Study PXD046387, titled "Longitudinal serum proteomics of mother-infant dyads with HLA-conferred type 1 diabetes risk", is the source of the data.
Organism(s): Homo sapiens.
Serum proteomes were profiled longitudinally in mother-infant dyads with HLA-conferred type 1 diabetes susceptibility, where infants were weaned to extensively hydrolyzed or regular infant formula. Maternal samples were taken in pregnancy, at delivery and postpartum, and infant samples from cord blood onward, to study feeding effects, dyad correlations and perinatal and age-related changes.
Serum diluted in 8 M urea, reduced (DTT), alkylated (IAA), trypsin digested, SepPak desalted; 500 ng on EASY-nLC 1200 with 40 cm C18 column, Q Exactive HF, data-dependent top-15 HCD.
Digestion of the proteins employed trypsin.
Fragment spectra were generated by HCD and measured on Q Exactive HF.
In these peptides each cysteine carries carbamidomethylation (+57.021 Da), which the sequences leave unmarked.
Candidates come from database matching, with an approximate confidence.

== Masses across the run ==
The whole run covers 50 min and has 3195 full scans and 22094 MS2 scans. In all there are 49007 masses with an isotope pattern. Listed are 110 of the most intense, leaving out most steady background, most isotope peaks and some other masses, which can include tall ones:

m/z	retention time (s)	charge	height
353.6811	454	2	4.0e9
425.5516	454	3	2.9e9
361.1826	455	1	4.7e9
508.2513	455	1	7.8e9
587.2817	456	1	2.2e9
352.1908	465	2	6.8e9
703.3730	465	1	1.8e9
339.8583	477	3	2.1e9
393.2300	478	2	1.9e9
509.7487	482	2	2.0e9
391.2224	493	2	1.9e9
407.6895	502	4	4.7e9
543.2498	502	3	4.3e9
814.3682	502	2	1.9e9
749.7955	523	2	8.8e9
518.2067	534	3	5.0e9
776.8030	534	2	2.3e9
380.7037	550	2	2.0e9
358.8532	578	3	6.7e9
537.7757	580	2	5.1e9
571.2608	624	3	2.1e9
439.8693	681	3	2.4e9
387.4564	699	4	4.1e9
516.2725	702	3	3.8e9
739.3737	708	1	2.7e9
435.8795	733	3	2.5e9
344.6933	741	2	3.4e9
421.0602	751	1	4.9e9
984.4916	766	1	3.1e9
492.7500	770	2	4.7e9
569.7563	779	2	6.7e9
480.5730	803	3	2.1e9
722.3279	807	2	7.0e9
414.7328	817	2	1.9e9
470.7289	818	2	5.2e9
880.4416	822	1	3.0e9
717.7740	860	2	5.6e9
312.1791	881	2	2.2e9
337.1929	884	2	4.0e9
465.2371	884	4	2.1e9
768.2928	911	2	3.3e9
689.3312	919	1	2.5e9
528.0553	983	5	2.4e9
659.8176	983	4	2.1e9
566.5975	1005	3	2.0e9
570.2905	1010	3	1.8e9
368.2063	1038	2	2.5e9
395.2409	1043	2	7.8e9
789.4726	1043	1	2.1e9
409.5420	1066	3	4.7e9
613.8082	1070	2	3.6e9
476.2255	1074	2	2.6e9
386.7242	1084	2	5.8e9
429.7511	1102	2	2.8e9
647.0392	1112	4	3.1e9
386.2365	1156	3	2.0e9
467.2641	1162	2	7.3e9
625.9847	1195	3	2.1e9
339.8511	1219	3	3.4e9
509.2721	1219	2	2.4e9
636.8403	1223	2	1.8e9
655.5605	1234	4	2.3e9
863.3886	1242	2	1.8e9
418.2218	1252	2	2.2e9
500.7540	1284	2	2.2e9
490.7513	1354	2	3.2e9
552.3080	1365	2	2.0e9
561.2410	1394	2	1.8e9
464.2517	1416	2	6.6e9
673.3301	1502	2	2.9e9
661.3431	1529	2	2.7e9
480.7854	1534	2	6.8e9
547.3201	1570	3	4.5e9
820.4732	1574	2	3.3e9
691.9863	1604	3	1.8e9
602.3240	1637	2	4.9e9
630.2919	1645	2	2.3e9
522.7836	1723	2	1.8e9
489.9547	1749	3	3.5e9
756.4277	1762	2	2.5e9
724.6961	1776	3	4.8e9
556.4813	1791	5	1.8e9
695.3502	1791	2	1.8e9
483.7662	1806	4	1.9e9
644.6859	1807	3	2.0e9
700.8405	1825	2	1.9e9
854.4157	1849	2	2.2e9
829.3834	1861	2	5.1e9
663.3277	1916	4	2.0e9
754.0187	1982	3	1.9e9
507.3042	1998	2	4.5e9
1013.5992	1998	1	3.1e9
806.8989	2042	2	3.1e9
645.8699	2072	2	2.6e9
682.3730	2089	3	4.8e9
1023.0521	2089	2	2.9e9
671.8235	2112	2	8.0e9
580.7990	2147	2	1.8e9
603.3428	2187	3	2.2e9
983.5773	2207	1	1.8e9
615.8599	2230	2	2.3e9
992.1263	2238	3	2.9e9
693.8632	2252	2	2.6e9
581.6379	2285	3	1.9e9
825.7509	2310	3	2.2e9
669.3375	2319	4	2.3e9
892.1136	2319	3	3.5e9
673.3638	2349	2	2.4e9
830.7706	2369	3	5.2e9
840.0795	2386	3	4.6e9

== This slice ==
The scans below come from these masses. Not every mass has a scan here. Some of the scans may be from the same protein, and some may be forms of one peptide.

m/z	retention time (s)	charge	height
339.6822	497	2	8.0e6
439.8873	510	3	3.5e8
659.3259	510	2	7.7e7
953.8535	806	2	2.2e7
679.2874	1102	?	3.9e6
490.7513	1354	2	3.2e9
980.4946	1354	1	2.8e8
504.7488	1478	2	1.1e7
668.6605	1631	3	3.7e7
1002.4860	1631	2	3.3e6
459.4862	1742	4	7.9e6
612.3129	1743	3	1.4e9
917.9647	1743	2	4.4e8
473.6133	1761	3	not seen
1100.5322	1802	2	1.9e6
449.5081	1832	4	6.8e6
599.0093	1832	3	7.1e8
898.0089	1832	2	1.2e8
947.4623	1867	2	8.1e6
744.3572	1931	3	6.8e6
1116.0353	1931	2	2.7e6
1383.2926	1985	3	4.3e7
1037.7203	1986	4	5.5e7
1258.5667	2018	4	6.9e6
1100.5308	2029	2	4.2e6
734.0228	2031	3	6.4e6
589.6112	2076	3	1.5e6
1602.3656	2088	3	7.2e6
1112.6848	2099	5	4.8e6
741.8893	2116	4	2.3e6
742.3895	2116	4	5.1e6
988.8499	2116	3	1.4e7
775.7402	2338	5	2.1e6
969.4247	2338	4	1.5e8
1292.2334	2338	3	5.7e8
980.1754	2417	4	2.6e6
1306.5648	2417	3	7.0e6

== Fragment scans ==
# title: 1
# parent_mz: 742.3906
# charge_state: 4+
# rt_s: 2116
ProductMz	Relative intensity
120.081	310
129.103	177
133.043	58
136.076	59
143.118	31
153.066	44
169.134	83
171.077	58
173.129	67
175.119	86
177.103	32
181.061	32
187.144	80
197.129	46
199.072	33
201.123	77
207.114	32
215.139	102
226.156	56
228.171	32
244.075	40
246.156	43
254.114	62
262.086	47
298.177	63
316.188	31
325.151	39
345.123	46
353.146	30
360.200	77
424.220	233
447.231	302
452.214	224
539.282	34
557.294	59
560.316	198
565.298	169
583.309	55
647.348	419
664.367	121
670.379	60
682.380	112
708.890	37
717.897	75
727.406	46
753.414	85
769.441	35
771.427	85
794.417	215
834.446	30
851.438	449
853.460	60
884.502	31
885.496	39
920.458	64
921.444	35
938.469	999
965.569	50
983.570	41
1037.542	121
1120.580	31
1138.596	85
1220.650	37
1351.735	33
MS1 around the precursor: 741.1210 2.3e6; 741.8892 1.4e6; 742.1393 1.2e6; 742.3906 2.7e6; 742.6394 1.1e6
Sequences that fit:
1. ESGPVLVKPTETLTLTCTVSGFSLSNAR as its M+2 isotope	99%
Source protein: Immunoglobulin heavy variable 2-26 (IGHV2-26, A0A0B4J1V2)
Ion assignments: y1 175.119; y2 246.156; y3 360.200; y4 447.231; y5 560.316; y6 647.348; y7 794.417; y8 851.438; y9 938.469; y10 1037.542; y11 1138.596; b6 583.309; b7 682.380; y9-H2O 920.458; y9-NH3 921.444; b2-H2O 199.072; b4-H2O 353.146; b5-H2O 452.214; b6-H2O 565.298; b7-H2O 664.367; b11-NH3 1120.580; b12-H2O 1220.650; b14-H2O 2+ 717.897; int PV-CO 169.134; int TV-CO 173.129; int TL-CO 187.144; int PV 197.129; int TV 201.123; int TL 215.139; int KP 226.156; int VK 228.171; int TC-H2O 244.075; int TC 262.086; int TLT-H2O 298.177; int TLT 316.188; imm(F) 120.081; imm(C(cam)) 133.043

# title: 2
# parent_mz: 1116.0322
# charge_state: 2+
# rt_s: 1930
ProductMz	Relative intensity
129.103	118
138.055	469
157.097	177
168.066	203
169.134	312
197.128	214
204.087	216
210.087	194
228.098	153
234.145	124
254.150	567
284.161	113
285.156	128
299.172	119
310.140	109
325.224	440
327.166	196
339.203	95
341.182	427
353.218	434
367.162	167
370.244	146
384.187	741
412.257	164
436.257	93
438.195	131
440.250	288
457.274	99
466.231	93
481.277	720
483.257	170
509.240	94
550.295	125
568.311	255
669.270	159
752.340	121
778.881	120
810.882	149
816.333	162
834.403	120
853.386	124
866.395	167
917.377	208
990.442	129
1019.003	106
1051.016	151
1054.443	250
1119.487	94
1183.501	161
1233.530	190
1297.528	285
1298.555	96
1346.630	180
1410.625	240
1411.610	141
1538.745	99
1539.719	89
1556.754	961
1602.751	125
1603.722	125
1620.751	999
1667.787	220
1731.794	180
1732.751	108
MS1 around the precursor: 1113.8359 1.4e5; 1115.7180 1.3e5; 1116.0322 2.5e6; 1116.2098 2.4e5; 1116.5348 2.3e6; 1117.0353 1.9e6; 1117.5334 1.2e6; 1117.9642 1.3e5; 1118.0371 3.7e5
Sequences that fit:
1. (carb)-SPVGVQPILNEHTFCAGM(ox)SK	90%
Source protein: Haptoglobin (HP, P00738)
Ion assignments: y2 234.145; y4 438.195; y5 509.240; y6 669.270; y7 816.333; y8 917.377; y9 1054.443; y10 1183.501; y11 1297.528; y12 1410.625; y14 1620.751; y14 2+ 810.882; y19 2+ 1051.016; b2 228.098; b3 327.166; b4 384.187; b5 483.257; y1-H2O 129.103; y7-CH4SO 752.340; y8-CH4SO 853.386; y9-CH4SO 990.442; y10-CH4SO 1119.487; y11-CH4SO 1233.530; y14-CH4SO 1556.754; y14-H2O 1602.751; y14-NH3 1603.722; y14-CH4SO 2+ 778.881; y15-NH3 1731.794; y15-NH3 2+ 866.395; b2-H2O 210.087; a3 299.172; int PVG 254.150; int GVQ 285.156; int QPI 339.203; int PVGV 353.218; int PVGVQ 481.277

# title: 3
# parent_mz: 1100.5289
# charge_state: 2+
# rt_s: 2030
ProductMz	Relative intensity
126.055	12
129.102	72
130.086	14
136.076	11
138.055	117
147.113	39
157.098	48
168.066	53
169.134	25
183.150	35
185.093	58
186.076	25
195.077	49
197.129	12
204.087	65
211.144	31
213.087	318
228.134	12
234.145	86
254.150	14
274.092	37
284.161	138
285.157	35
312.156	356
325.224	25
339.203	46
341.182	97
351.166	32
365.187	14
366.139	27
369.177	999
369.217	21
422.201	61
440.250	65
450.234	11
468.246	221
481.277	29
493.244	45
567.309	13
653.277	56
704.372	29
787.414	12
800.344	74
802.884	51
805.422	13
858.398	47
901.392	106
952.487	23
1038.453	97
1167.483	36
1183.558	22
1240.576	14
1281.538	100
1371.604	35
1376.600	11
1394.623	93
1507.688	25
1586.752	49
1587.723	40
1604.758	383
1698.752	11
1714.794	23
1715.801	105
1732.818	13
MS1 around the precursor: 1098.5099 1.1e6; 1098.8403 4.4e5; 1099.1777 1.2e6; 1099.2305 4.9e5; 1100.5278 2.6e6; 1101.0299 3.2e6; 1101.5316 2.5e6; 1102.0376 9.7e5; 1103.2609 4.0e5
Sequences that fit:
1. (fo)-SPVGVQPILNEHTFCAGMSK	85%
Source protein: Haptoglobin (HP, P00738)
Ion assignments: y1 147.113; y2 234.145; y3 365.187; y5 493.244; y6 653.277; y7 800.344; y8 901.392; y9 1038.453; y10 1167.483; y11 1281.538; y12 1394.623; y14 1604.758; y14 2+ 802.884; y15 1732.818; b2 213.087; b3 312.156; b4 369.177; b5 468.246; y1-H2O 129.102; y1-NH3 130.086; y12-H2O 1376.600; y14-H2O 1586.752; y14-NH3 1587.723; y15-H2O 1714.794; y15-NH3 1715.801; y15-NH3 2+ 858.398; b2-H2O 195.077; b4-H2O 351.166; b5-H2O 450.234; a2 185.093; a3 284.161; a4 341.182; a5 440.250; int VG 157.098; int PV-CO 169.134; int PI-CO 183.150; int PV 197.129; int PI 211.144; int VQ 228.134; int PVG 254.150; int GVQ 285.157; int QPI 339.203; int PVGVQ 481.277; int PILNEH 704.372

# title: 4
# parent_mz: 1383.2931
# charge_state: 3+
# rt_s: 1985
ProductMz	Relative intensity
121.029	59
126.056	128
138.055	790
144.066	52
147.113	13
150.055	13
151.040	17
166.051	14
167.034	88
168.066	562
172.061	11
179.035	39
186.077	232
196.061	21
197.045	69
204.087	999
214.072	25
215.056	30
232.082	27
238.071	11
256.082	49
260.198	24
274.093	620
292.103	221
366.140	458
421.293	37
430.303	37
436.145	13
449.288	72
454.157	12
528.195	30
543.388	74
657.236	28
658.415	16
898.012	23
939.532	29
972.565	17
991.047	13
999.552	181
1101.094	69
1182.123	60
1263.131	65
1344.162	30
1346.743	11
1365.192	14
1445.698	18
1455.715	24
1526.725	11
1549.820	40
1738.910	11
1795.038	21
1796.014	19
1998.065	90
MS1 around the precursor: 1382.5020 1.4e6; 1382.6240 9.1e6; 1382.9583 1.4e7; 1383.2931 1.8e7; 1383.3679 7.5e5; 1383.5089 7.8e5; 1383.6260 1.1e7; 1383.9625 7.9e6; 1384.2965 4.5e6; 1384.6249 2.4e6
Sequences that fit:
1. VVLHPNYSQVDIGLIK plus an N-glycan near 2353 Da; its composition is open	90%
Source protein: Haptoglobin (HP, P00738)
Ion assignments: y1 147.113; y2 260.198; y4 430.303; y5 543.388; y6 658.415; y12 1346.743; b4 449.288; a4 421.293; oxonium HexNAc fragment 138.055; oxonium HexNAc fragment 144.066; oxonium HexNAc-2H2O 168.066; oxonium HexNAc-H2O 186.077; oxonium HexNAc 204.087; oxonium HexHexNAc 366.140; oxonium Hex2HexNAc 528.195; Y0 2+ 898.012; Y1 2+ 999.552; Y2 2+ 1101.094; Y3 2+ 1182.123; Y5 2+ 1344.162

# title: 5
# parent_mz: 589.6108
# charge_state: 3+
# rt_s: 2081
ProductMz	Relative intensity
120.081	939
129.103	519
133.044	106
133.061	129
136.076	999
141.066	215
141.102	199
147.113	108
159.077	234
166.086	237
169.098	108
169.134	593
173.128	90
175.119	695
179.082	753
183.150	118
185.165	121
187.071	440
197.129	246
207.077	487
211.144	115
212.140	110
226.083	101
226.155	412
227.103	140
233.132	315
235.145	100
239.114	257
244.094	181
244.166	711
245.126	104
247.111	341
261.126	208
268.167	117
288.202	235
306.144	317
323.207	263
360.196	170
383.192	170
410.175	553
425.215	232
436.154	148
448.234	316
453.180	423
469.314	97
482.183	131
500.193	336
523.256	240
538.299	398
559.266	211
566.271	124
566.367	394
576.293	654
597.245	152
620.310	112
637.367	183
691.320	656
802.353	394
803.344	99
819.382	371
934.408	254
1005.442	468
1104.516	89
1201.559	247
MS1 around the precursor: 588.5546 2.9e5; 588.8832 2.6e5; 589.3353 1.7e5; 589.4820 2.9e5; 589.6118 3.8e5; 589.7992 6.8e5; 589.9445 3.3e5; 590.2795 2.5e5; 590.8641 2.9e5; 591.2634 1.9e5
Sequences that fit:
1. (carb)-YVM(ox)LPVADQDQCIR	90%
Source protein: Haptoglobin (HP, P00738)
Ion assignments: y1 175.119; y2 288.202; y3 448.234; y4 576.293; y5 691.320; y6 819.382; y7 934.408; y8 1005.442; y9 1104.516; y10 1201.559; b1 207.077; b2 306.144; b3 453.180; b4 566.271; y4-NH3 559.266; y6-NH3 802.353; a1 179.082; int AD-CO 159.077; int PV-CO 169.134; int LP-CO 183.150; int AD 187.071; int PV 197.129; int LP 211.144; int M(ox)L-CO 233.132; int DQ 244.094; int VM(ox) 247.111; int M(ox)L 261.126; int PVA 268.167; int VM(ox)L 360.196; int PVAD 383.192; imm(C(cam)) 133.044; imm(Y) 136.076

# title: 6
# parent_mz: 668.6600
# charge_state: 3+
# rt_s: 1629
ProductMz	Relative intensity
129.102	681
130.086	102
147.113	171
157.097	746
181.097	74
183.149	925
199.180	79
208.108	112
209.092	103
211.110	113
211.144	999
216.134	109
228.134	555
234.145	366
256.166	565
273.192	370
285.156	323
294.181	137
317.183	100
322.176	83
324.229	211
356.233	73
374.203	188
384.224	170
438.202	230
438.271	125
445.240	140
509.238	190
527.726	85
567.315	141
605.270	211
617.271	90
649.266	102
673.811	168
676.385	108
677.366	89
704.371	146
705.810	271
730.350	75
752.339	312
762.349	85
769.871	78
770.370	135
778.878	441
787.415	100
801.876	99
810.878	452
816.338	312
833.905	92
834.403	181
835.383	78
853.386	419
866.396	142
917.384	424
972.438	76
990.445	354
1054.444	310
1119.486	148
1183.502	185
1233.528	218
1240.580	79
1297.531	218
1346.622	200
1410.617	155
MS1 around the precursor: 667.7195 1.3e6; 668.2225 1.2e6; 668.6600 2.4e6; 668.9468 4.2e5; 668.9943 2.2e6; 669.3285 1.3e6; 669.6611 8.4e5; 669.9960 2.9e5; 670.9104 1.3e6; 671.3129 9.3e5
Compared with scan 2, the neutral mass is about 227.09 Da lighter. Shared peaks include that scan's y4, y5, y7, y8, y9, y11, y12 and y14 2+. Shifted by that mass: that scan's b4 to 157.097 (b2 here), b5 to 256.166 (b3 here).
Sequences that fit:
1. VGVQPILNEHTFCAGM(ox)SK	99%
Source protein: Haptoglobin (HP, P00738)
Ion assignments: y1 147.113; y2 234.145; y4 438.202; y5 509.238; y7 816.338; y8 917.384; y9 1054.444; y9 2+ 527.726; y11 1297.531; y11 2+ 649.266; y12 1410.617; y12 2+ 705.810; y13 2+ 762.349; y14 2+ 810.878; b2 157.097; b3 256.166; b4 384.224; y1-NH3 130.086; y2-H2O 216.134; y3-CH4SO 317.183; y4-CH4SO 374.203; y5-CH4SO 445.240; y6-CH4SO 605.270; y7-CH4SO 752.339; y8-CH4SO 853.386; y9-CH4SO 990.445; y10-CH4SO 1119.486; y11-CH4SO 1233.528; y11-CH4SO 2+ 617.271; y12-CH4SO 1346.622; y12-CH4SO 2+ 673.811; y13-CH4SO 2+ 730.350; y14-CH4SO 2+ 778.878; y14-H2O 2+ 801.876; y15-NH3 2+ 866.396; a2 129.102; int PI-CO 183.149; int PI 211.144; int VQ 228.134; int GVQ 285.156; int PIL 324.229; int VQPI 438.271; int PILNE 567.315; int PILNEH 704.371

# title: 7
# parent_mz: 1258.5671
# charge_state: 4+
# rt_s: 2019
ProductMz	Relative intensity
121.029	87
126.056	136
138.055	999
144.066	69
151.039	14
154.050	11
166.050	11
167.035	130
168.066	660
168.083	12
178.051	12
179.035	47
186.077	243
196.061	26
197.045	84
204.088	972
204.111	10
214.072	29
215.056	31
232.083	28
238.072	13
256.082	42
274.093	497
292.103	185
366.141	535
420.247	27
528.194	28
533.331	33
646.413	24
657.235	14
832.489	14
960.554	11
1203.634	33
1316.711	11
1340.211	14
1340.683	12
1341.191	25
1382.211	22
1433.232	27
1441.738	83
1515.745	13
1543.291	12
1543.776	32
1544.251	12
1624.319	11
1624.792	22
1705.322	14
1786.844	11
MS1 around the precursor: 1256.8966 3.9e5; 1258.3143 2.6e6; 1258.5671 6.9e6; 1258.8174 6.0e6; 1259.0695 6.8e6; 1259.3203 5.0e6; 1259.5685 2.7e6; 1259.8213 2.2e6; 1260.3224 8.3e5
Sequences that fit:
1. MVSHHNLTTGATLINEQWLLTTAK with an N-glycan of about 2352 Da, composition not settled	90%
Source protein: Haptoglobin (HP, P00738) (or a close relative)
Ion assignments: y4 420.247; y5 533.331; y6 646.413; y7 832.489; y8 960.554; y10 1203.634; y11 1316.711; oxonium HexNAc fragment 138.055; oxonium HexNAc fragment 144.066; oxonium HexNAc-2H2O 168.066; oxonium HexNAc-H2O 186.077; oxonium HexNAc 204.088; oxonium NeuAc-H2O 274.093; oxonium NeuAc 292.103; oxonium HexHexNAc 366.141; oxonium Hex2HexNAc 528.194; oxonium HexHexNAcNeuAc 657.235; Y0 2+ 1340.211; Y1 2+ 1441.738; Y2 2+ 1543.291; Y3 2+ 1624.319; Y4 2+ 1705.322

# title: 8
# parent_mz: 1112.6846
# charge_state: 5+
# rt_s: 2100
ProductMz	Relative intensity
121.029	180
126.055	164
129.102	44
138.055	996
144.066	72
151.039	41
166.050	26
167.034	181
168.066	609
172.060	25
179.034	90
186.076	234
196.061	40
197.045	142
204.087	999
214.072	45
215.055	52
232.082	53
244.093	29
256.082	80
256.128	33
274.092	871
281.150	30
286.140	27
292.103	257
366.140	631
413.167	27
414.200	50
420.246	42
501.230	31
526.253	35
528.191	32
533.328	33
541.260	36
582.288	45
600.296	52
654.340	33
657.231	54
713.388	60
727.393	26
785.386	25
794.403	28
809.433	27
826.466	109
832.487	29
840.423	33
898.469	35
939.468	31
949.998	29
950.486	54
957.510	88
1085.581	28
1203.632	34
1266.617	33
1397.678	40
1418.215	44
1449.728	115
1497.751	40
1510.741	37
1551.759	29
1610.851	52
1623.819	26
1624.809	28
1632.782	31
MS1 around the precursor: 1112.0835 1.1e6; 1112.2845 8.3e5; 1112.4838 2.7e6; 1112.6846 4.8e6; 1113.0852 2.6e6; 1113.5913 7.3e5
Sequences that fit: unassigned

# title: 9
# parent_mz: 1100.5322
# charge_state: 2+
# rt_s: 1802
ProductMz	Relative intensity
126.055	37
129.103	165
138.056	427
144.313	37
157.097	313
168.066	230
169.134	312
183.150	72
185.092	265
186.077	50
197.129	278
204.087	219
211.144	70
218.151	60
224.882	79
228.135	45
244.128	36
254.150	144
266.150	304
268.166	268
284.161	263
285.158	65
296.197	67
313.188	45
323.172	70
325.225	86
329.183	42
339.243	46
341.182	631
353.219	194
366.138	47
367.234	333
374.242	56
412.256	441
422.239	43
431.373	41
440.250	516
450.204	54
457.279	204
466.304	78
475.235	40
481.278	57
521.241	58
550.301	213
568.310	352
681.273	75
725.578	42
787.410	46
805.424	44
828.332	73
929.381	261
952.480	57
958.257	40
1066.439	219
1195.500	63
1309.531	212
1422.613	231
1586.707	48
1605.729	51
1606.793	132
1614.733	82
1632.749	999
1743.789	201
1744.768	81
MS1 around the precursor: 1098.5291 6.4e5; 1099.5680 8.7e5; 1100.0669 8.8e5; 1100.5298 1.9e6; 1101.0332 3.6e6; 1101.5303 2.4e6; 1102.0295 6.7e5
Sequences that fit:
1. SPVGVQPILNEHTFCAGMS(fo)K	85%
Source protein: Haptoglobin (HP, P00738)
Ion assignments: y4 450.204; y5 521.241; y6 681.273; y7 828.332; y8 929.381; y9 1066.439; y10 1195.500; y11 1309.531; y12 1422.613; y14 1632.749; b2 185.092; b3 284.161; b4 341.182; b5 440.250; b6 568.310; y1-H2O 129.103; y2-H2O 244.128; y14-H2O 1614.733; y15-NH3 1743.789; b3-H2O 266.150; b4-H2O 323.172; b5-H2O 422.239; b6-H2O 550.301; a2 157.097; a4 313.188; a5 412.256; int PV-CO 169.134; int PI-CO 183.150; int PV 197.129; int PI 211.144; int VQ 228.135; int PVG 254.150; int GVQ 285.158; int PVGV 353.219; int PVGVQ 481.278

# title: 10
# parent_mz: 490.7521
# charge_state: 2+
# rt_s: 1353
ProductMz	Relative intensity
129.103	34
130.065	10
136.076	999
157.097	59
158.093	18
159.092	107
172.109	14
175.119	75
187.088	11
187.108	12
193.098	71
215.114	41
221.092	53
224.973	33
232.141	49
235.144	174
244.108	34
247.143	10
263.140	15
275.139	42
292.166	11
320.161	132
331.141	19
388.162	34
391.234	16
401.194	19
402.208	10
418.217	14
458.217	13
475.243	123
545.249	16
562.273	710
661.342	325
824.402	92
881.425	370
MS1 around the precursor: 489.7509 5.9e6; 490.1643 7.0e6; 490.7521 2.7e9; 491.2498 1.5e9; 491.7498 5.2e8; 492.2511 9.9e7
Sequences that fit:
1. VGYVSGWGR	99%
Source protein: Haptoglobin (HP, P00738)
Ion assignments: y1 175.119; y2 232.141; y3 418.217; y4 475.243; y5 562.273; y6 661.342; y7 824.402; y8 881.425; b2 157.097; b3 320.161; y1-NH3 158.093; y2-NH3 215.114; y3-NH3 401.194; y4-NH3 458.217; y5-NH3 545.249; a2 129.103; a3 292.166; int VS 187.108; int GY-CO 193.098; int GY 221.092; int YV-CO 235.144; int GW 244.108; int YV 263.140; int SGW 331.141; int SGWG 388.162; imm(Y) 136.076; imm(W) 159.092

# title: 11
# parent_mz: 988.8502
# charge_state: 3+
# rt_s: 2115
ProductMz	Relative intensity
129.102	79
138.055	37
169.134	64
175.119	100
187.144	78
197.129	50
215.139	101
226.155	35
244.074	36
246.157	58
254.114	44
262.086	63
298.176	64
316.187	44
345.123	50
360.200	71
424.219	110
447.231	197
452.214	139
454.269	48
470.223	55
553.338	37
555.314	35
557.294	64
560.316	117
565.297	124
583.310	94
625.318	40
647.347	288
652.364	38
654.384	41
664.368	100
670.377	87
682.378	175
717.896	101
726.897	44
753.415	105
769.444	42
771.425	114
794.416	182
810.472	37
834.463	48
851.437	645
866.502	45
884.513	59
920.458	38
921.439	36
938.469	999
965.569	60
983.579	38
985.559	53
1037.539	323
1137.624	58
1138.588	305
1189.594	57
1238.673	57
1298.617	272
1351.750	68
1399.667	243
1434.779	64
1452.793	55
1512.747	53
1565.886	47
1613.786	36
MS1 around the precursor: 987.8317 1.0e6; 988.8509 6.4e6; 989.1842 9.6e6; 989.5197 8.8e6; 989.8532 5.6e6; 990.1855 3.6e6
Sequences that fit:
1. ESGPVLVKPTETLTLTCTVSGFSLSNAR	99%
Source protein: Immunoglobulin heavy variable 2-26 (IGHV2-26, A0A0B4J1V2)
Ion assignments: y1 175.119; y2 246.157; y3 360.200; y4 447.231; y5 560.316; y6 647.347; y7 794.416; y8 851.437; y9 938.469; y10 1037.539; y11 1138.588; y12 1298.617; y13 1399.667; y14 1512.747; y15 1613.786; b5 470.223; b6 583.310; b7 682.378; b8 810.472; b9 2+ 454.269; b11 1137.624; b12 1238.673; b13 1351.750; b14 1452.793; b14 2+ 726.897; b15 1565.886; y9-H2O 920.458; y9-NH3 921.439; b5-H2O 452.214; b6-H2O 565.297; b7-H2O 664.368; b14-H2O 1434.779; b14-H2O 2+ 717.896; a6 555.314; a7 654.384; int PV-CO 169.134; int TL-CO 187.144; int PV 197.129; int TL 215.139; int KP 226.155; int TC-H2O 244.074; int TC 262.086; int TLT-H2O 298.176; int TLT 316.187

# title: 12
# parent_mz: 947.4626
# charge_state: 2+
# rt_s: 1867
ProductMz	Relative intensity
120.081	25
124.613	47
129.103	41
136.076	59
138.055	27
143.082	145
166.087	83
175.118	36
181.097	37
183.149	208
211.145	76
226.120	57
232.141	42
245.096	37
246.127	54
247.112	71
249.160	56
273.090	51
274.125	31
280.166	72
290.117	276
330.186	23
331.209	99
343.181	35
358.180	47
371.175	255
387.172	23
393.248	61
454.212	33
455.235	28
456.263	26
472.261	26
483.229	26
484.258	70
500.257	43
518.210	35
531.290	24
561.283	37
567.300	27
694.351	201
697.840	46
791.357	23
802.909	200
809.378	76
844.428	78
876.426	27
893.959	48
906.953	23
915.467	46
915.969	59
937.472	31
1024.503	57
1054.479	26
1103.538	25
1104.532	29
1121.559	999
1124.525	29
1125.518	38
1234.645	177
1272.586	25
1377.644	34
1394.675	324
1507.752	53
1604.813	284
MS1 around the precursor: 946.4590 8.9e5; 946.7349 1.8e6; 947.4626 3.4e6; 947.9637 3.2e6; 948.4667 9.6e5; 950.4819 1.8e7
Sequences that fit:
1. (carb)-VM(ox)PICLPSKDYAEVGR	85%
Source protein: Haptoglobin (HP, P00738)
Ion assignments: y1 175.118; y2 232.141; y3 331.209; y5 531.290; y6 694.351; y7 809.378; y8 937.472; y9 1024.503; y10 1121.559; y10 2+ 561.283; y11 1234.645; y12 1394.675; y12 2+ 697.840; y13 1507.752; y14 1604.813; y14 2+ 802.909; y15 2+ 876.426; b1 143.082; b2 290.117; b3 387.172; b4 500.257; y10-H2O 1103.538; y10-NH3 1104.532; y12-NH3 1377.644; y15-CH4SO 2+ 844.428; b2-CH4SO 226.120; a4 472.261; p-CH4SO 2+ 915.467; int PI-CO 183.149; int PI 211.145; int M(ox)P 245.096; int M(ox)PI 358.180; int PIC 371.175; int PICL 484.258; int M(ox)PIC 518.210; imm(Y) 136.076; p-CH4SO 2+ isotope 915.969

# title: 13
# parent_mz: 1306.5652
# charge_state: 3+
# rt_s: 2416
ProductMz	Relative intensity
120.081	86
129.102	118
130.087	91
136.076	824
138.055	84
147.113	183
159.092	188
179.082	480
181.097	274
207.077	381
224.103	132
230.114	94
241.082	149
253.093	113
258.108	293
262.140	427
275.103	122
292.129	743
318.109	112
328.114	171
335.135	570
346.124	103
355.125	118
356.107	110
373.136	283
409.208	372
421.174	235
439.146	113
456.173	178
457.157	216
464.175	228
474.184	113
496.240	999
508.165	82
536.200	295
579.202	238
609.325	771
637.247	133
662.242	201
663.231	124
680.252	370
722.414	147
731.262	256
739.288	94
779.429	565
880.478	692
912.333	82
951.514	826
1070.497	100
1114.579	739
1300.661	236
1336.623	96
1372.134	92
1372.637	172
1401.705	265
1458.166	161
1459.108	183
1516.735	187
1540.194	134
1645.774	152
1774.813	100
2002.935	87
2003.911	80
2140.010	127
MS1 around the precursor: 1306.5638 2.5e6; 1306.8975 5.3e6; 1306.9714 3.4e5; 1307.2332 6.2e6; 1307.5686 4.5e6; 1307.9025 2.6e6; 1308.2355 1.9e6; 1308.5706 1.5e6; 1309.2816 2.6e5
Sequences that fit:
1. (carb)-YQEDTCYGDAGSAFAVHDLEEDTWYATGILSFDK	55%
Source protein: Haptoglobin (HP, P00738), if the peptide is right
Ion assignments: y1 147.113; y2 262.140; y3 409.208; y4 496.240; y5 609.325; y6 722.414; y7 779.429; y8 880.478; y9 951.514; y10 1114.579; y11 1300.661; y12 1401.705; y13 1516.735; y14 1645.774; y15 1774.813; y17 2002.935; y18 2+ 1070.497; y24 2+ 1336.623; y27 2+ 1458.166; b1 207.077; b2 335.135; b3 464.175; b4 579.202; b5 680.252; y1-H2O 129.102; y1-NH3 130.087; b2-NH3 318.109; b5-H2O 662.242; b5-NH3 663.231; a1 179.082; int ATG 230.114; int HD 253.093; int QE 258.108; int EDT-H2O 328.114; int EDT 346.124; int QED-H2O 355.125; int QED 373.136; int QEDT 474.184; imm(F) 120.081; imm(Y) 136.076; imm(W) 159.092

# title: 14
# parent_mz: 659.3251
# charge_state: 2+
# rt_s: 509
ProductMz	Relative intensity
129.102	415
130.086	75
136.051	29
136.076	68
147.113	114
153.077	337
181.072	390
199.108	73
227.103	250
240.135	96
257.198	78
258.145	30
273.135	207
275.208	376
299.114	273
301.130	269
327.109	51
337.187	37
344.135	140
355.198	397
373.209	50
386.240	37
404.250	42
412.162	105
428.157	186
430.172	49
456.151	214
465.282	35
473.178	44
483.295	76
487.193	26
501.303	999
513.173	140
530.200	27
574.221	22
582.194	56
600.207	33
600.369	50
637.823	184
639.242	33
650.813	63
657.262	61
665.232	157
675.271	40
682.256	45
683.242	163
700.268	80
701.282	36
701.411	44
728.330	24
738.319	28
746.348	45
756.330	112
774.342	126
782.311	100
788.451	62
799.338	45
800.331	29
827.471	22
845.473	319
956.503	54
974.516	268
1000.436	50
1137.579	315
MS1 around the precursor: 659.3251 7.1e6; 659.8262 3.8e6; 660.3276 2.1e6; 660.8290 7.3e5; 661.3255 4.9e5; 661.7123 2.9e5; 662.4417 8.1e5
Sequences that fit:
1. (carb)-HYEGSTVPEKK	90%
Source protein: Haptoglobin (HP, P00738)
Ion assignments: y1 147.113; y2 275.208; y3 404.250; y4 501.303; y5 600.369; y7 788.451; y8 845.473; y9 974.516; y10 1137.579; b1 181.072; b2 344.135; b3 473.178; b4 530.200; y1-H2O 129.102; y1-NH3 130.086; y2-H2O 257.198; y3-H2O 386.240; y4-H2O 483.295; y9-H2O 956.503; b6-H2O 700.268; b7-H2O 799.338; a1 153.077; p-NH3 2+ 650.813; int PE-CO 199.108; int PE 227.103; int EK-H2O 240.135; int EK 258.145; int PEK-H2O 337.187; int PEK 355.198; imm(Y) 136.076

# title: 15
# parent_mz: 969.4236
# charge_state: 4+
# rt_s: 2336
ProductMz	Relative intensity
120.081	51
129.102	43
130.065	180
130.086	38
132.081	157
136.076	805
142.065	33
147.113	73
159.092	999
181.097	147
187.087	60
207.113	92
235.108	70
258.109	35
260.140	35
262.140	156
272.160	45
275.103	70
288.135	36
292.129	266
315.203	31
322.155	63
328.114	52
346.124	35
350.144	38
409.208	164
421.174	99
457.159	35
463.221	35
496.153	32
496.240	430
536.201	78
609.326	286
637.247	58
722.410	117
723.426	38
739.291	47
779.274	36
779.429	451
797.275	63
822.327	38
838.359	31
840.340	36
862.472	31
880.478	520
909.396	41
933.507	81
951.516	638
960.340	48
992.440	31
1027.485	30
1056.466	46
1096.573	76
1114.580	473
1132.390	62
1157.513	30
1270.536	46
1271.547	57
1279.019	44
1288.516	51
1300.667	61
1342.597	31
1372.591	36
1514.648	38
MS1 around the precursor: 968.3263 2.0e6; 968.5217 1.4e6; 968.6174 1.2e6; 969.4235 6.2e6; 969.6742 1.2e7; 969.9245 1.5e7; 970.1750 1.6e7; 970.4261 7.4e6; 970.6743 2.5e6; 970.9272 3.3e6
Sequences that fit:
1. YQEDTCYGDAGSAFAVHDLEEDTWYATGILSFDK	99%
Source protein: Haptoglobin (HP, P00738)
Ion assignments: y1 147.113; y2 262.140; y3 409.208; y4 496.240; y5 609.326; y6 722.410; y7 779.429; y8 880.478; y9 951.516; y10 1114.580; y11 1300.667; b2 292.129; b3 421.174; b4 536.201; b5 637.247; b6 797.275; b7 960.340; b9 1132.390; y1-H2O 129.102; y1-NH3 130.086; y8-H2O 862.472; y9-H2O 933.507; y10-H2O 1096.573; b2-NH3 275.103; b6-H2O 779.274; b23-H2O 2+ 1279.019; int YA-CO 207.113; int YA 235.108; int QE 258.109; int TW-CO 260.140; int TGI 272.160; int TW 288.135; int EDT-H2O 328.114; int EDT 346.124; int LSFD 463.221; int CYGD 496.153; imm(F) 120.081; imm(Y) 136.076; imm(W) 159.092

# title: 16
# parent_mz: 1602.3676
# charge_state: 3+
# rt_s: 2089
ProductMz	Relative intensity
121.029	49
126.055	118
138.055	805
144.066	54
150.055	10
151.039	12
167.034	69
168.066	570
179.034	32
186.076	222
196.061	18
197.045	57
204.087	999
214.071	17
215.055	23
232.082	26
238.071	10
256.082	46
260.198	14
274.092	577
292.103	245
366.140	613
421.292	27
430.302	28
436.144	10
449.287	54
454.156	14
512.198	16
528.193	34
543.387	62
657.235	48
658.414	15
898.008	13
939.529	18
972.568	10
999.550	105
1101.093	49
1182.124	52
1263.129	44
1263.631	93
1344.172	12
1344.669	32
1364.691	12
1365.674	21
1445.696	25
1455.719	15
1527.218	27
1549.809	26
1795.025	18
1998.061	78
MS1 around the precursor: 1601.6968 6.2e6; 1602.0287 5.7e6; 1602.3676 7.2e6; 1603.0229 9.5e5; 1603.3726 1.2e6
Sequences that fit:
1. VVLHPNYSQVDIGLIK with an N-glycan of about 3010 Da, composition not settled	90%
Source protein: Haptoglobin (HP, P00738)
Ion assignments: y2 260.198; y4 430.302; y5 543.387; y6 658.414; y9 972.568; b4 449.287; a4 421.292; oxonium HexNAc fragment 138.055; oxonium HexNAc fragment 144.066; oxonium HexNAc-2H2O 168.066; oxonium HexNAc-H2O 186.076; oxonium HexNAc 204.087; oxonium HexHexNAc 366.140; oxonium HexHexNAcFuc 512.198; oxonium Hex2HexNAc 528.193; Y0 2+ 898.008; Y1 2+ 999.550; Y2 2+ 1101.093; Y3 2+ 1182.124; Y5 2+ 1344.172; Y0 1795.025; Y5 2+ isotope 1344.669

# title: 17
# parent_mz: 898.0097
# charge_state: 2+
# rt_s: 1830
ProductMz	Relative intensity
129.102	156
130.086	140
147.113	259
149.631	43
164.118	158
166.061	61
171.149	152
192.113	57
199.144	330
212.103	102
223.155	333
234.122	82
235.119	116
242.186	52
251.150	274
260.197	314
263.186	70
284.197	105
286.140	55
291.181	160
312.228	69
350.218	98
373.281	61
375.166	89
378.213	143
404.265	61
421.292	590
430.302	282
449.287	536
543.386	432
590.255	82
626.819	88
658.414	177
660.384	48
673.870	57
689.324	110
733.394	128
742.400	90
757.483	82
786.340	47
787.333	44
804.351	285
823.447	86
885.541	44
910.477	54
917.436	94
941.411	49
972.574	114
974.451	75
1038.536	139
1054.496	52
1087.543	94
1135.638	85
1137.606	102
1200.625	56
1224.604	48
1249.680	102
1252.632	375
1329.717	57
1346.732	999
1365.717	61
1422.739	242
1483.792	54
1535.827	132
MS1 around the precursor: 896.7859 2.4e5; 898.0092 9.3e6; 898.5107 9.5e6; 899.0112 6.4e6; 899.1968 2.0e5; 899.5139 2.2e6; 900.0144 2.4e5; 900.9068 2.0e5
Sequences that fit:
1. VVLHPNYSQVDIGLIK	99%
Source protein: Haptoglobin (HP, P00738)
Ion assignments: y1 147.113; y2 260.197; y3 373.281; y4 430.302; y5 543.386; y6 658.414; y7 757.483; y8 885.541; y9 972.574; y10 1135.638; y11 1249.680; y12 1346.732; y12 2+ 673.870; y13 1483.792; y13 2+ 742.400; b2 199.144; b3 312.228; b4 449.287; b6 660.384; b7 823.447; b8 910.477; b9 1038.536; b10 1137.606; b11 1252.632; b11 2+ 626.819; b12 1365.717; b13 1422.739; b14 1535.827; y1-H2O 129.102; y1-NH3 130.086; y2-H2O 242.186; y12-NH3 1329.717; y13-H2O 2+ 733.394; a2 171.149; a4 421.292; int PN 212.103; int LH-CO 223.155; int HP 235.119; int LH 251.150; int IGL 284.197; int DIG 286.140; int VLH 350.218; int PNY 375.166; int PNYSQ 590.255; int PNYSQV 689.324

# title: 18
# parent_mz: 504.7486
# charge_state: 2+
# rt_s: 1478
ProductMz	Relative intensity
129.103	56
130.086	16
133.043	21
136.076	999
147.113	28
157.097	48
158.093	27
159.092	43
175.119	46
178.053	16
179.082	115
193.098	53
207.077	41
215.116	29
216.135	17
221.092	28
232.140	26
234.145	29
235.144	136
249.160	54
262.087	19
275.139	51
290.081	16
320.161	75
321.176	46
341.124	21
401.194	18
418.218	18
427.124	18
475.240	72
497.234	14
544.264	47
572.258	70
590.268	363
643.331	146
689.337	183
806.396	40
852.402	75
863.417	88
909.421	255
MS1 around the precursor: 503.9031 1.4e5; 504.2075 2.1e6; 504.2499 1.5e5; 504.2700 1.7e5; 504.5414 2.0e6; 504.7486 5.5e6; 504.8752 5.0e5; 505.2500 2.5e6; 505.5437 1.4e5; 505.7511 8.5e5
Compared with scan 10, this peptide measures about 27.99 Da heavier. Shared peaks include scan 10's b2, b3, y1, y2, y3 and y4. Shifted by that mass: that scan's y5 to 590.268, y6 to 689.337, y7 to 852.402, y8 to 909.421.
Sequences that fit:
1. VGYVS(fo)GWGR	90%
Source protein: Haptoglobin (HP, P00738)
Ion assignments: y1 175.119; y2 232.140; y3 418.218; y4 475.240; y5 590.268; y6 689.337; y7 852.402; y8 909.421; b2 157.097; b3 320.161; y1-NH3 158.093; y2-NH3 215.116; y3-NH3 401.194; y5-H2O 572.258; a2 129.103; int GY-CO 193.098; int GY 221.092; imm(Y) 136.076; imm(W) 159.092

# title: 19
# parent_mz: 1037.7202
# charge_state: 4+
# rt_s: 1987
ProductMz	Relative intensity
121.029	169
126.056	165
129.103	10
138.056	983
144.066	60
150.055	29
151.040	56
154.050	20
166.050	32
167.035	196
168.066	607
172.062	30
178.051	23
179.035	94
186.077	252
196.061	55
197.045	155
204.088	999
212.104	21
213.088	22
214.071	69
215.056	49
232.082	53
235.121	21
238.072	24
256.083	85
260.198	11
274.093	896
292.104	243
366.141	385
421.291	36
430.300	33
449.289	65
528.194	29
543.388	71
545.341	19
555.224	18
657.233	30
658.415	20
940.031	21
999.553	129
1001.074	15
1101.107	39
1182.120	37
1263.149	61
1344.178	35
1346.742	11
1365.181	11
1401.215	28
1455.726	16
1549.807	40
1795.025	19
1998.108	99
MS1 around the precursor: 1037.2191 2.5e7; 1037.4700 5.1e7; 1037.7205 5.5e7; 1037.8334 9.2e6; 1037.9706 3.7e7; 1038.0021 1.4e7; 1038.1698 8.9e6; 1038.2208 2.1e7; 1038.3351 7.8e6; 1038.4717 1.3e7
Sequences that fit:
1. VVLHPNYSQVDIGLIK, glycosylated (about 2353 Da of glycan, composition uncertain)	90%
Source protein: Haptoglobin (HP, P00738)
Ion assignments: y2 260.198; y4 430.300; y5 543.388; y6 658.415; y12 1346.742; b4 449.289; y1-H2O 129.103; a4 421.291; oxonium HexNAc fragment 138.056; oxonium HexNAc fragment 144.066; oxonium HexNAc-2H2O 168.066; oxonium HexNAc-H2O 186.077; oxonium HexNAc 204.088; oxonium HexHexNAc 366.141; oxonium Hex2HexNAc 528.194; Y1 2+ 999.553; Y3 2+ 1182.120; Y4 2+ 1263.149; Y5 2+ 1344.178; Y0 1795.025; Y1 1998.108; int PN 212.104; int HP 235.121

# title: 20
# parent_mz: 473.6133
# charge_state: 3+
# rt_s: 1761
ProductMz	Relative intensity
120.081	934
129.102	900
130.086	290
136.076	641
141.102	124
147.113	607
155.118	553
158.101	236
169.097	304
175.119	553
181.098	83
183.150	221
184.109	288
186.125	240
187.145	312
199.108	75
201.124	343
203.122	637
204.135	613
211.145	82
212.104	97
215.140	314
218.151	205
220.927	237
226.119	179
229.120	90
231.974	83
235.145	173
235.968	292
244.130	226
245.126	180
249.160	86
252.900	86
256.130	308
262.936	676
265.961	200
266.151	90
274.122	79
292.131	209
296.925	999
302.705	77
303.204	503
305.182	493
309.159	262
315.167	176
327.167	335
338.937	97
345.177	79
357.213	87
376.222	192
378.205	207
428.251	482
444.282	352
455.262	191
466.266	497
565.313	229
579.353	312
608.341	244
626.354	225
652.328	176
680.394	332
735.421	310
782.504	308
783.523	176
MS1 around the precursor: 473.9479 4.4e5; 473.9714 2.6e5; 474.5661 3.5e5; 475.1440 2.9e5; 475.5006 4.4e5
Sequences that fit:
1. KDIAPTLTLYVGK	99%
Source protein: Haptoglobin (HP, P00738) (or a close relative)
Ion assignments: y1 147.113; y2 204.135; y3 303.204; y4 466.266; y5 579.353; y6 680.394; b2 244.130; b3 357.213; b4 428.251; b6 626.354; y1-H2O 129.102; y1-NH3 130.086; y2-H2O 186.125; b2-H2O 226.119; int LYV 376.222; int TLY 378.205; imm(Y) 136.076

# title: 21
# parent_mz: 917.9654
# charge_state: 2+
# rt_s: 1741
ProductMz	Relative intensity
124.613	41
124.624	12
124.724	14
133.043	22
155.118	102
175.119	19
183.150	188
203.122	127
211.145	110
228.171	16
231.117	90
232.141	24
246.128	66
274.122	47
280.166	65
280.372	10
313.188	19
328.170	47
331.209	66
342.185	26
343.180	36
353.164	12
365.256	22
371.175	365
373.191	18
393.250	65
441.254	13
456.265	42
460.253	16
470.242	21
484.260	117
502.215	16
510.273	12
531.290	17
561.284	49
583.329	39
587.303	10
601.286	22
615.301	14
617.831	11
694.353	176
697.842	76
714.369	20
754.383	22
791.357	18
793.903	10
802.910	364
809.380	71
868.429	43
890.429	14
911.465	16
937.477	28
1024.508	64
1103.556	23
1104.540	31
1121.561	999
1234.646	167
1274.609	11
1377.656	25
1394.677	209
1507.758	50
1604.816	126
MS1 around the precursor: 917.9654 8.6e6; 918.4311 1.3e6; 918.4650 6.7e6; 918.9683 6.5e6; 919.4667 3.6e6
Against scan 12, this peptide measures about 58.99 Da lighter. Shared peaks include scan 12's y10, y10 2+, y11, y12, y12 2+, y13, y14 and y14 2+. Shifted by that mass: scan 12's b2 to 231.117, b3 to 328.170, b4 to 441.254.
Sequences that fit:
1. VMPICLPSKDYAEVGR	99%
Source protein: Haptoglobin (HP, P00738)
Ion assignments: y1 175.119; y2 232.141; y3 331.209; y4 460.253; y5 531.290; y6 694.353; y7 809.380; y8 937.477; y9 1024.508; y10 1121.561; y10 2+ 561.284; y11 1234.646; y11 2+ 617.831; y12 1394.677; y12 2+ 697.842; y13 1507.758; y13 2+ 754.383; y14 1604.816; y14 2+ 802.910; y15 2+ 868.429; b2 231.117; b3 328.170; b4 441.254; b5 601.286; b6 714.369; y10-H2O 1103.556; y10-NH3 1104.540; y12-NH3 1377.656; y14-H2O 2+ 793.903; a2 203.122; int PI-CO 183.150; int PI 211.145; int IC-CO 246.128; int IC 274.122; int PSK 313.188; int MPI 342.185; int PIC 371.175; int PICL 484.260; int MPIC 502.215; imm(C(cam)) 133.043

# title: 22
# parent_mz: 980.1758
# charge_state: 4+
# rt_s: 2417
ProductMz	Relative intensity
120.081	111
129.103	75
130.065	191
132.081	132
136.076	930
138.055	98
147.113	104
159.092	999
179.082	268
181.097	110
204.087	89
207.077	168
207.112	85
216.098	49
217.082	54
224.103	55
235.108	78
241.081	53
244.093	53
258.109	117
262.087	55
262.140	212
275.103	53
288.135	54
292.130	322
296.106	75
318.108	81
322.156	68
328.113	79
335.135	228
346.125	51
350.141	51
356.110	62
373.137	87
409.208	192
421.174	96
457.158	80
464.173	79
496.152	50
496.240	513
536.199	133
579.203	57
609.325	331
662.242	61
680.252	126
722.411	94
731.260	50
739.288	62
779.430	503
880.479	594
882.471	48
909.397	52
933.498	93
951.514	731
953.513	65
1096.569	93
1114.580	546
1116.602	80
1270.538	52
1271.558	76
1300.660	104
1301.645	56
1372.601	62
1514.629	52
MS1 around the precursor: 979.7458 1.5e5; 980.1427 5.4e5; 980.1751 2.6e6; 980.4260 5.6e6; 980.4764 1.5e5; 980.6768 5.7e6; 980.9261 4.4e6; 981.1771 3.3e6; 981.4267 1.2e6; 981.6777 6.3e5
Sequences that fit:
1. (carb)-YQEDTCYGDAGSAFAVHDLEEDTWYATGILSFDK	35%
Source protein: Haptoglobin (HP, P00738), if the peptide is right
Ion assignments: y1 147.113; y2 262.140; y3 409.208; y4 496.240; y5 609.325; y6 722.411; y7 779.430; y8 880.479; y9 951.514; y10 1114.580; y11 1300.660; b1 207.077; b2 335.135; b4 579.203; b5 680.252; y1-H2O 129.103; y9-H2O 933.498; y10-H2O 1096.569; b2-NH3 318.108; b5-H2O 662.242; a1 179.082; int YA-CO 207.112; int AGS 216.098; int DT 217.082; int YA 235.108; int GDA 244.093; int QE 258.109; int TC 262.087; int TW 288.135; int EDT-H2O 328.113; int EDT 346.125; int QED 373.137; int CYGD 496.152; imm(F) 120.081; imm(Y) 136.076; imm(W) 159.092

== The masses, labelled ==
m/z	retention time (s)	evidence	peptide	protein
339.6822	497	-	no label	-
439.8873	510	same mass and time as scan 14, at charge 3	(carb)-HYEGSTVPEKK	HP
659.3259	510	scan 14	(carb)-HYEGSTVPEKK	HP
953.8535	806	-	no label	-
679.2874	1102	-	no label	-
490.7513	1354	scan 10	VGYVSGWGR	HP
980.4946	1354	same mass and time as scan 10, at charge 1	VGYVSGWGR	HP
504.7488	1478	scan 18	VGYVS(fo)GWGR	HP
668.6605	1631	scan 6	VGVQPILNEHTFCAGM(ox)SK	HP
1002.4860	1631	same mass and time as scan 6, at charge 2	VGVQPILNEHTFCAGM(ox)SK	HP
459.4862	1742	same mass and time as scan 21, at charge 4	VMPICLPSKDYAEVGR	HP
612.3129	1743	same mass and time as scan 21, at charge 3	VMPICLPSKDYAEVGR	HP
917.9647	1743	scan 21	VMPICLPSKDYAEVGR	HP
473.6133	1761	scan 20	KDIAPTLTLYVGK	HP (or a close relative)
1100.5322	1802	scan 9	SPVGVQPILNEHTFCAGMS(fo)K	HP
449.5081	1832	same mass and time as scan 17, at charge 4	VVLHPNYSQVDIGLIK	HP
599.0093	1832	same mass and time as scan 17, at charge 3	VVLHPNYSQVDIGLIK	HP
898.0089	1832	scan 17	VVLHPNYSQVDIGLIK	HP
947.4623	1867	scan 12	(carb)-VM(ox)PICLPSKDYAEVGR	HP
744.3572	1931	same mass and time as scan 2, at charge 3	(carb)-SPVGVQPILNEHTFCAGM(ox)SK	HP
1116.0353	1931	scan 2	(carb)-SPVGVQPILNEHTFCAGM(ox)SK	HP
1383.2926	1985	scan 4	VVLHPNYSQVDIGLIK carrying about 2353 Da of N-glycan of unsettled composition	HP
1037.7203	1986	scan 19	VVLHPNYSQVDIGLIK plus an N-glycan near 2353 Da; its composition is open	HP
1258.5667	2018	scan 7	MVSHHNLTTGATLINEQWLLTTAK plus an N-glycan near 2352 Da; its composition is open	HP (or a close relative)
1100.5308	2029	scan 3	(fo)-SPVGVQPILNEHTFCAGMSK	HP
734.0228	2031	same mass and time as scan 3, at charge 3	(fo)-SPVGVQPILNEHTFCAGMSK	HP
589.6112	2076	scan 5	(carb)-YVM(ox)LPVADQDQCIR	HP
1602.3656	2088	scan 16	VVLHPNYSQVDIGLIK plus an N-glycan near 3010 Da; its composition is open	HP
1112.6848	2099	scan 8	no label	-
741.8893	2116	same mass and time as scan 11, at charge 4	ESGPVLVKPTETLTLTCTVSGFSLSNAR	IGHV2-26
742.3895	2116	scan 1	ESGPVLVKPTETLTLTCTVSGFSLSNAR as its M+2 isotope	IGHV2-26
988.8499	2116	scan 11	ESGPVLVKPTETLTLTCTVSGFSLSNAR	IGHV2-26
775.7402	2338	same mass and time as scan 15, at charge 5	YQEDTCYGDAGSAFAVHDLEEDTWYATGILSFDK	HP
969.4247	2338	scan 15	YQEDTCYGDAGSAFAVHDLEEDTWYATGILSFDK	HP
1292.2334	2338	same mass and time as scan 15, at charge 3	YQEDTCYGDAGSAFAVHDLEEDTWYATGILSFDK	HP
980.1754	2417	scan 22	(carb)-YQEDTCYGDAGSAFAVHDLEEDTWYATGILSFDK (only a guess)	HP, if the peptide is right
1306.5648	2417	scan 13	(carb)-YQEDTCYGDAGSAFAVHDLEEDTWYATGILSFDK (uncertain)	HP, if the peptide is right

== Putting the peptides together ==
- Scans 2, 3, 4, 5, 6, 7, 9, 10, 12, 14, 15, 16, 17, 18, 19, 20 and 21: 10 peptides of Haptoglobin (HP, P00738). These scans cover residues 179-202, 215-227, 236-251, 262-286, 298-322 and 326-379 of its 406 residues. 2 of the peptides could also come from a close relative. Scans 13 and 22 may belong here too.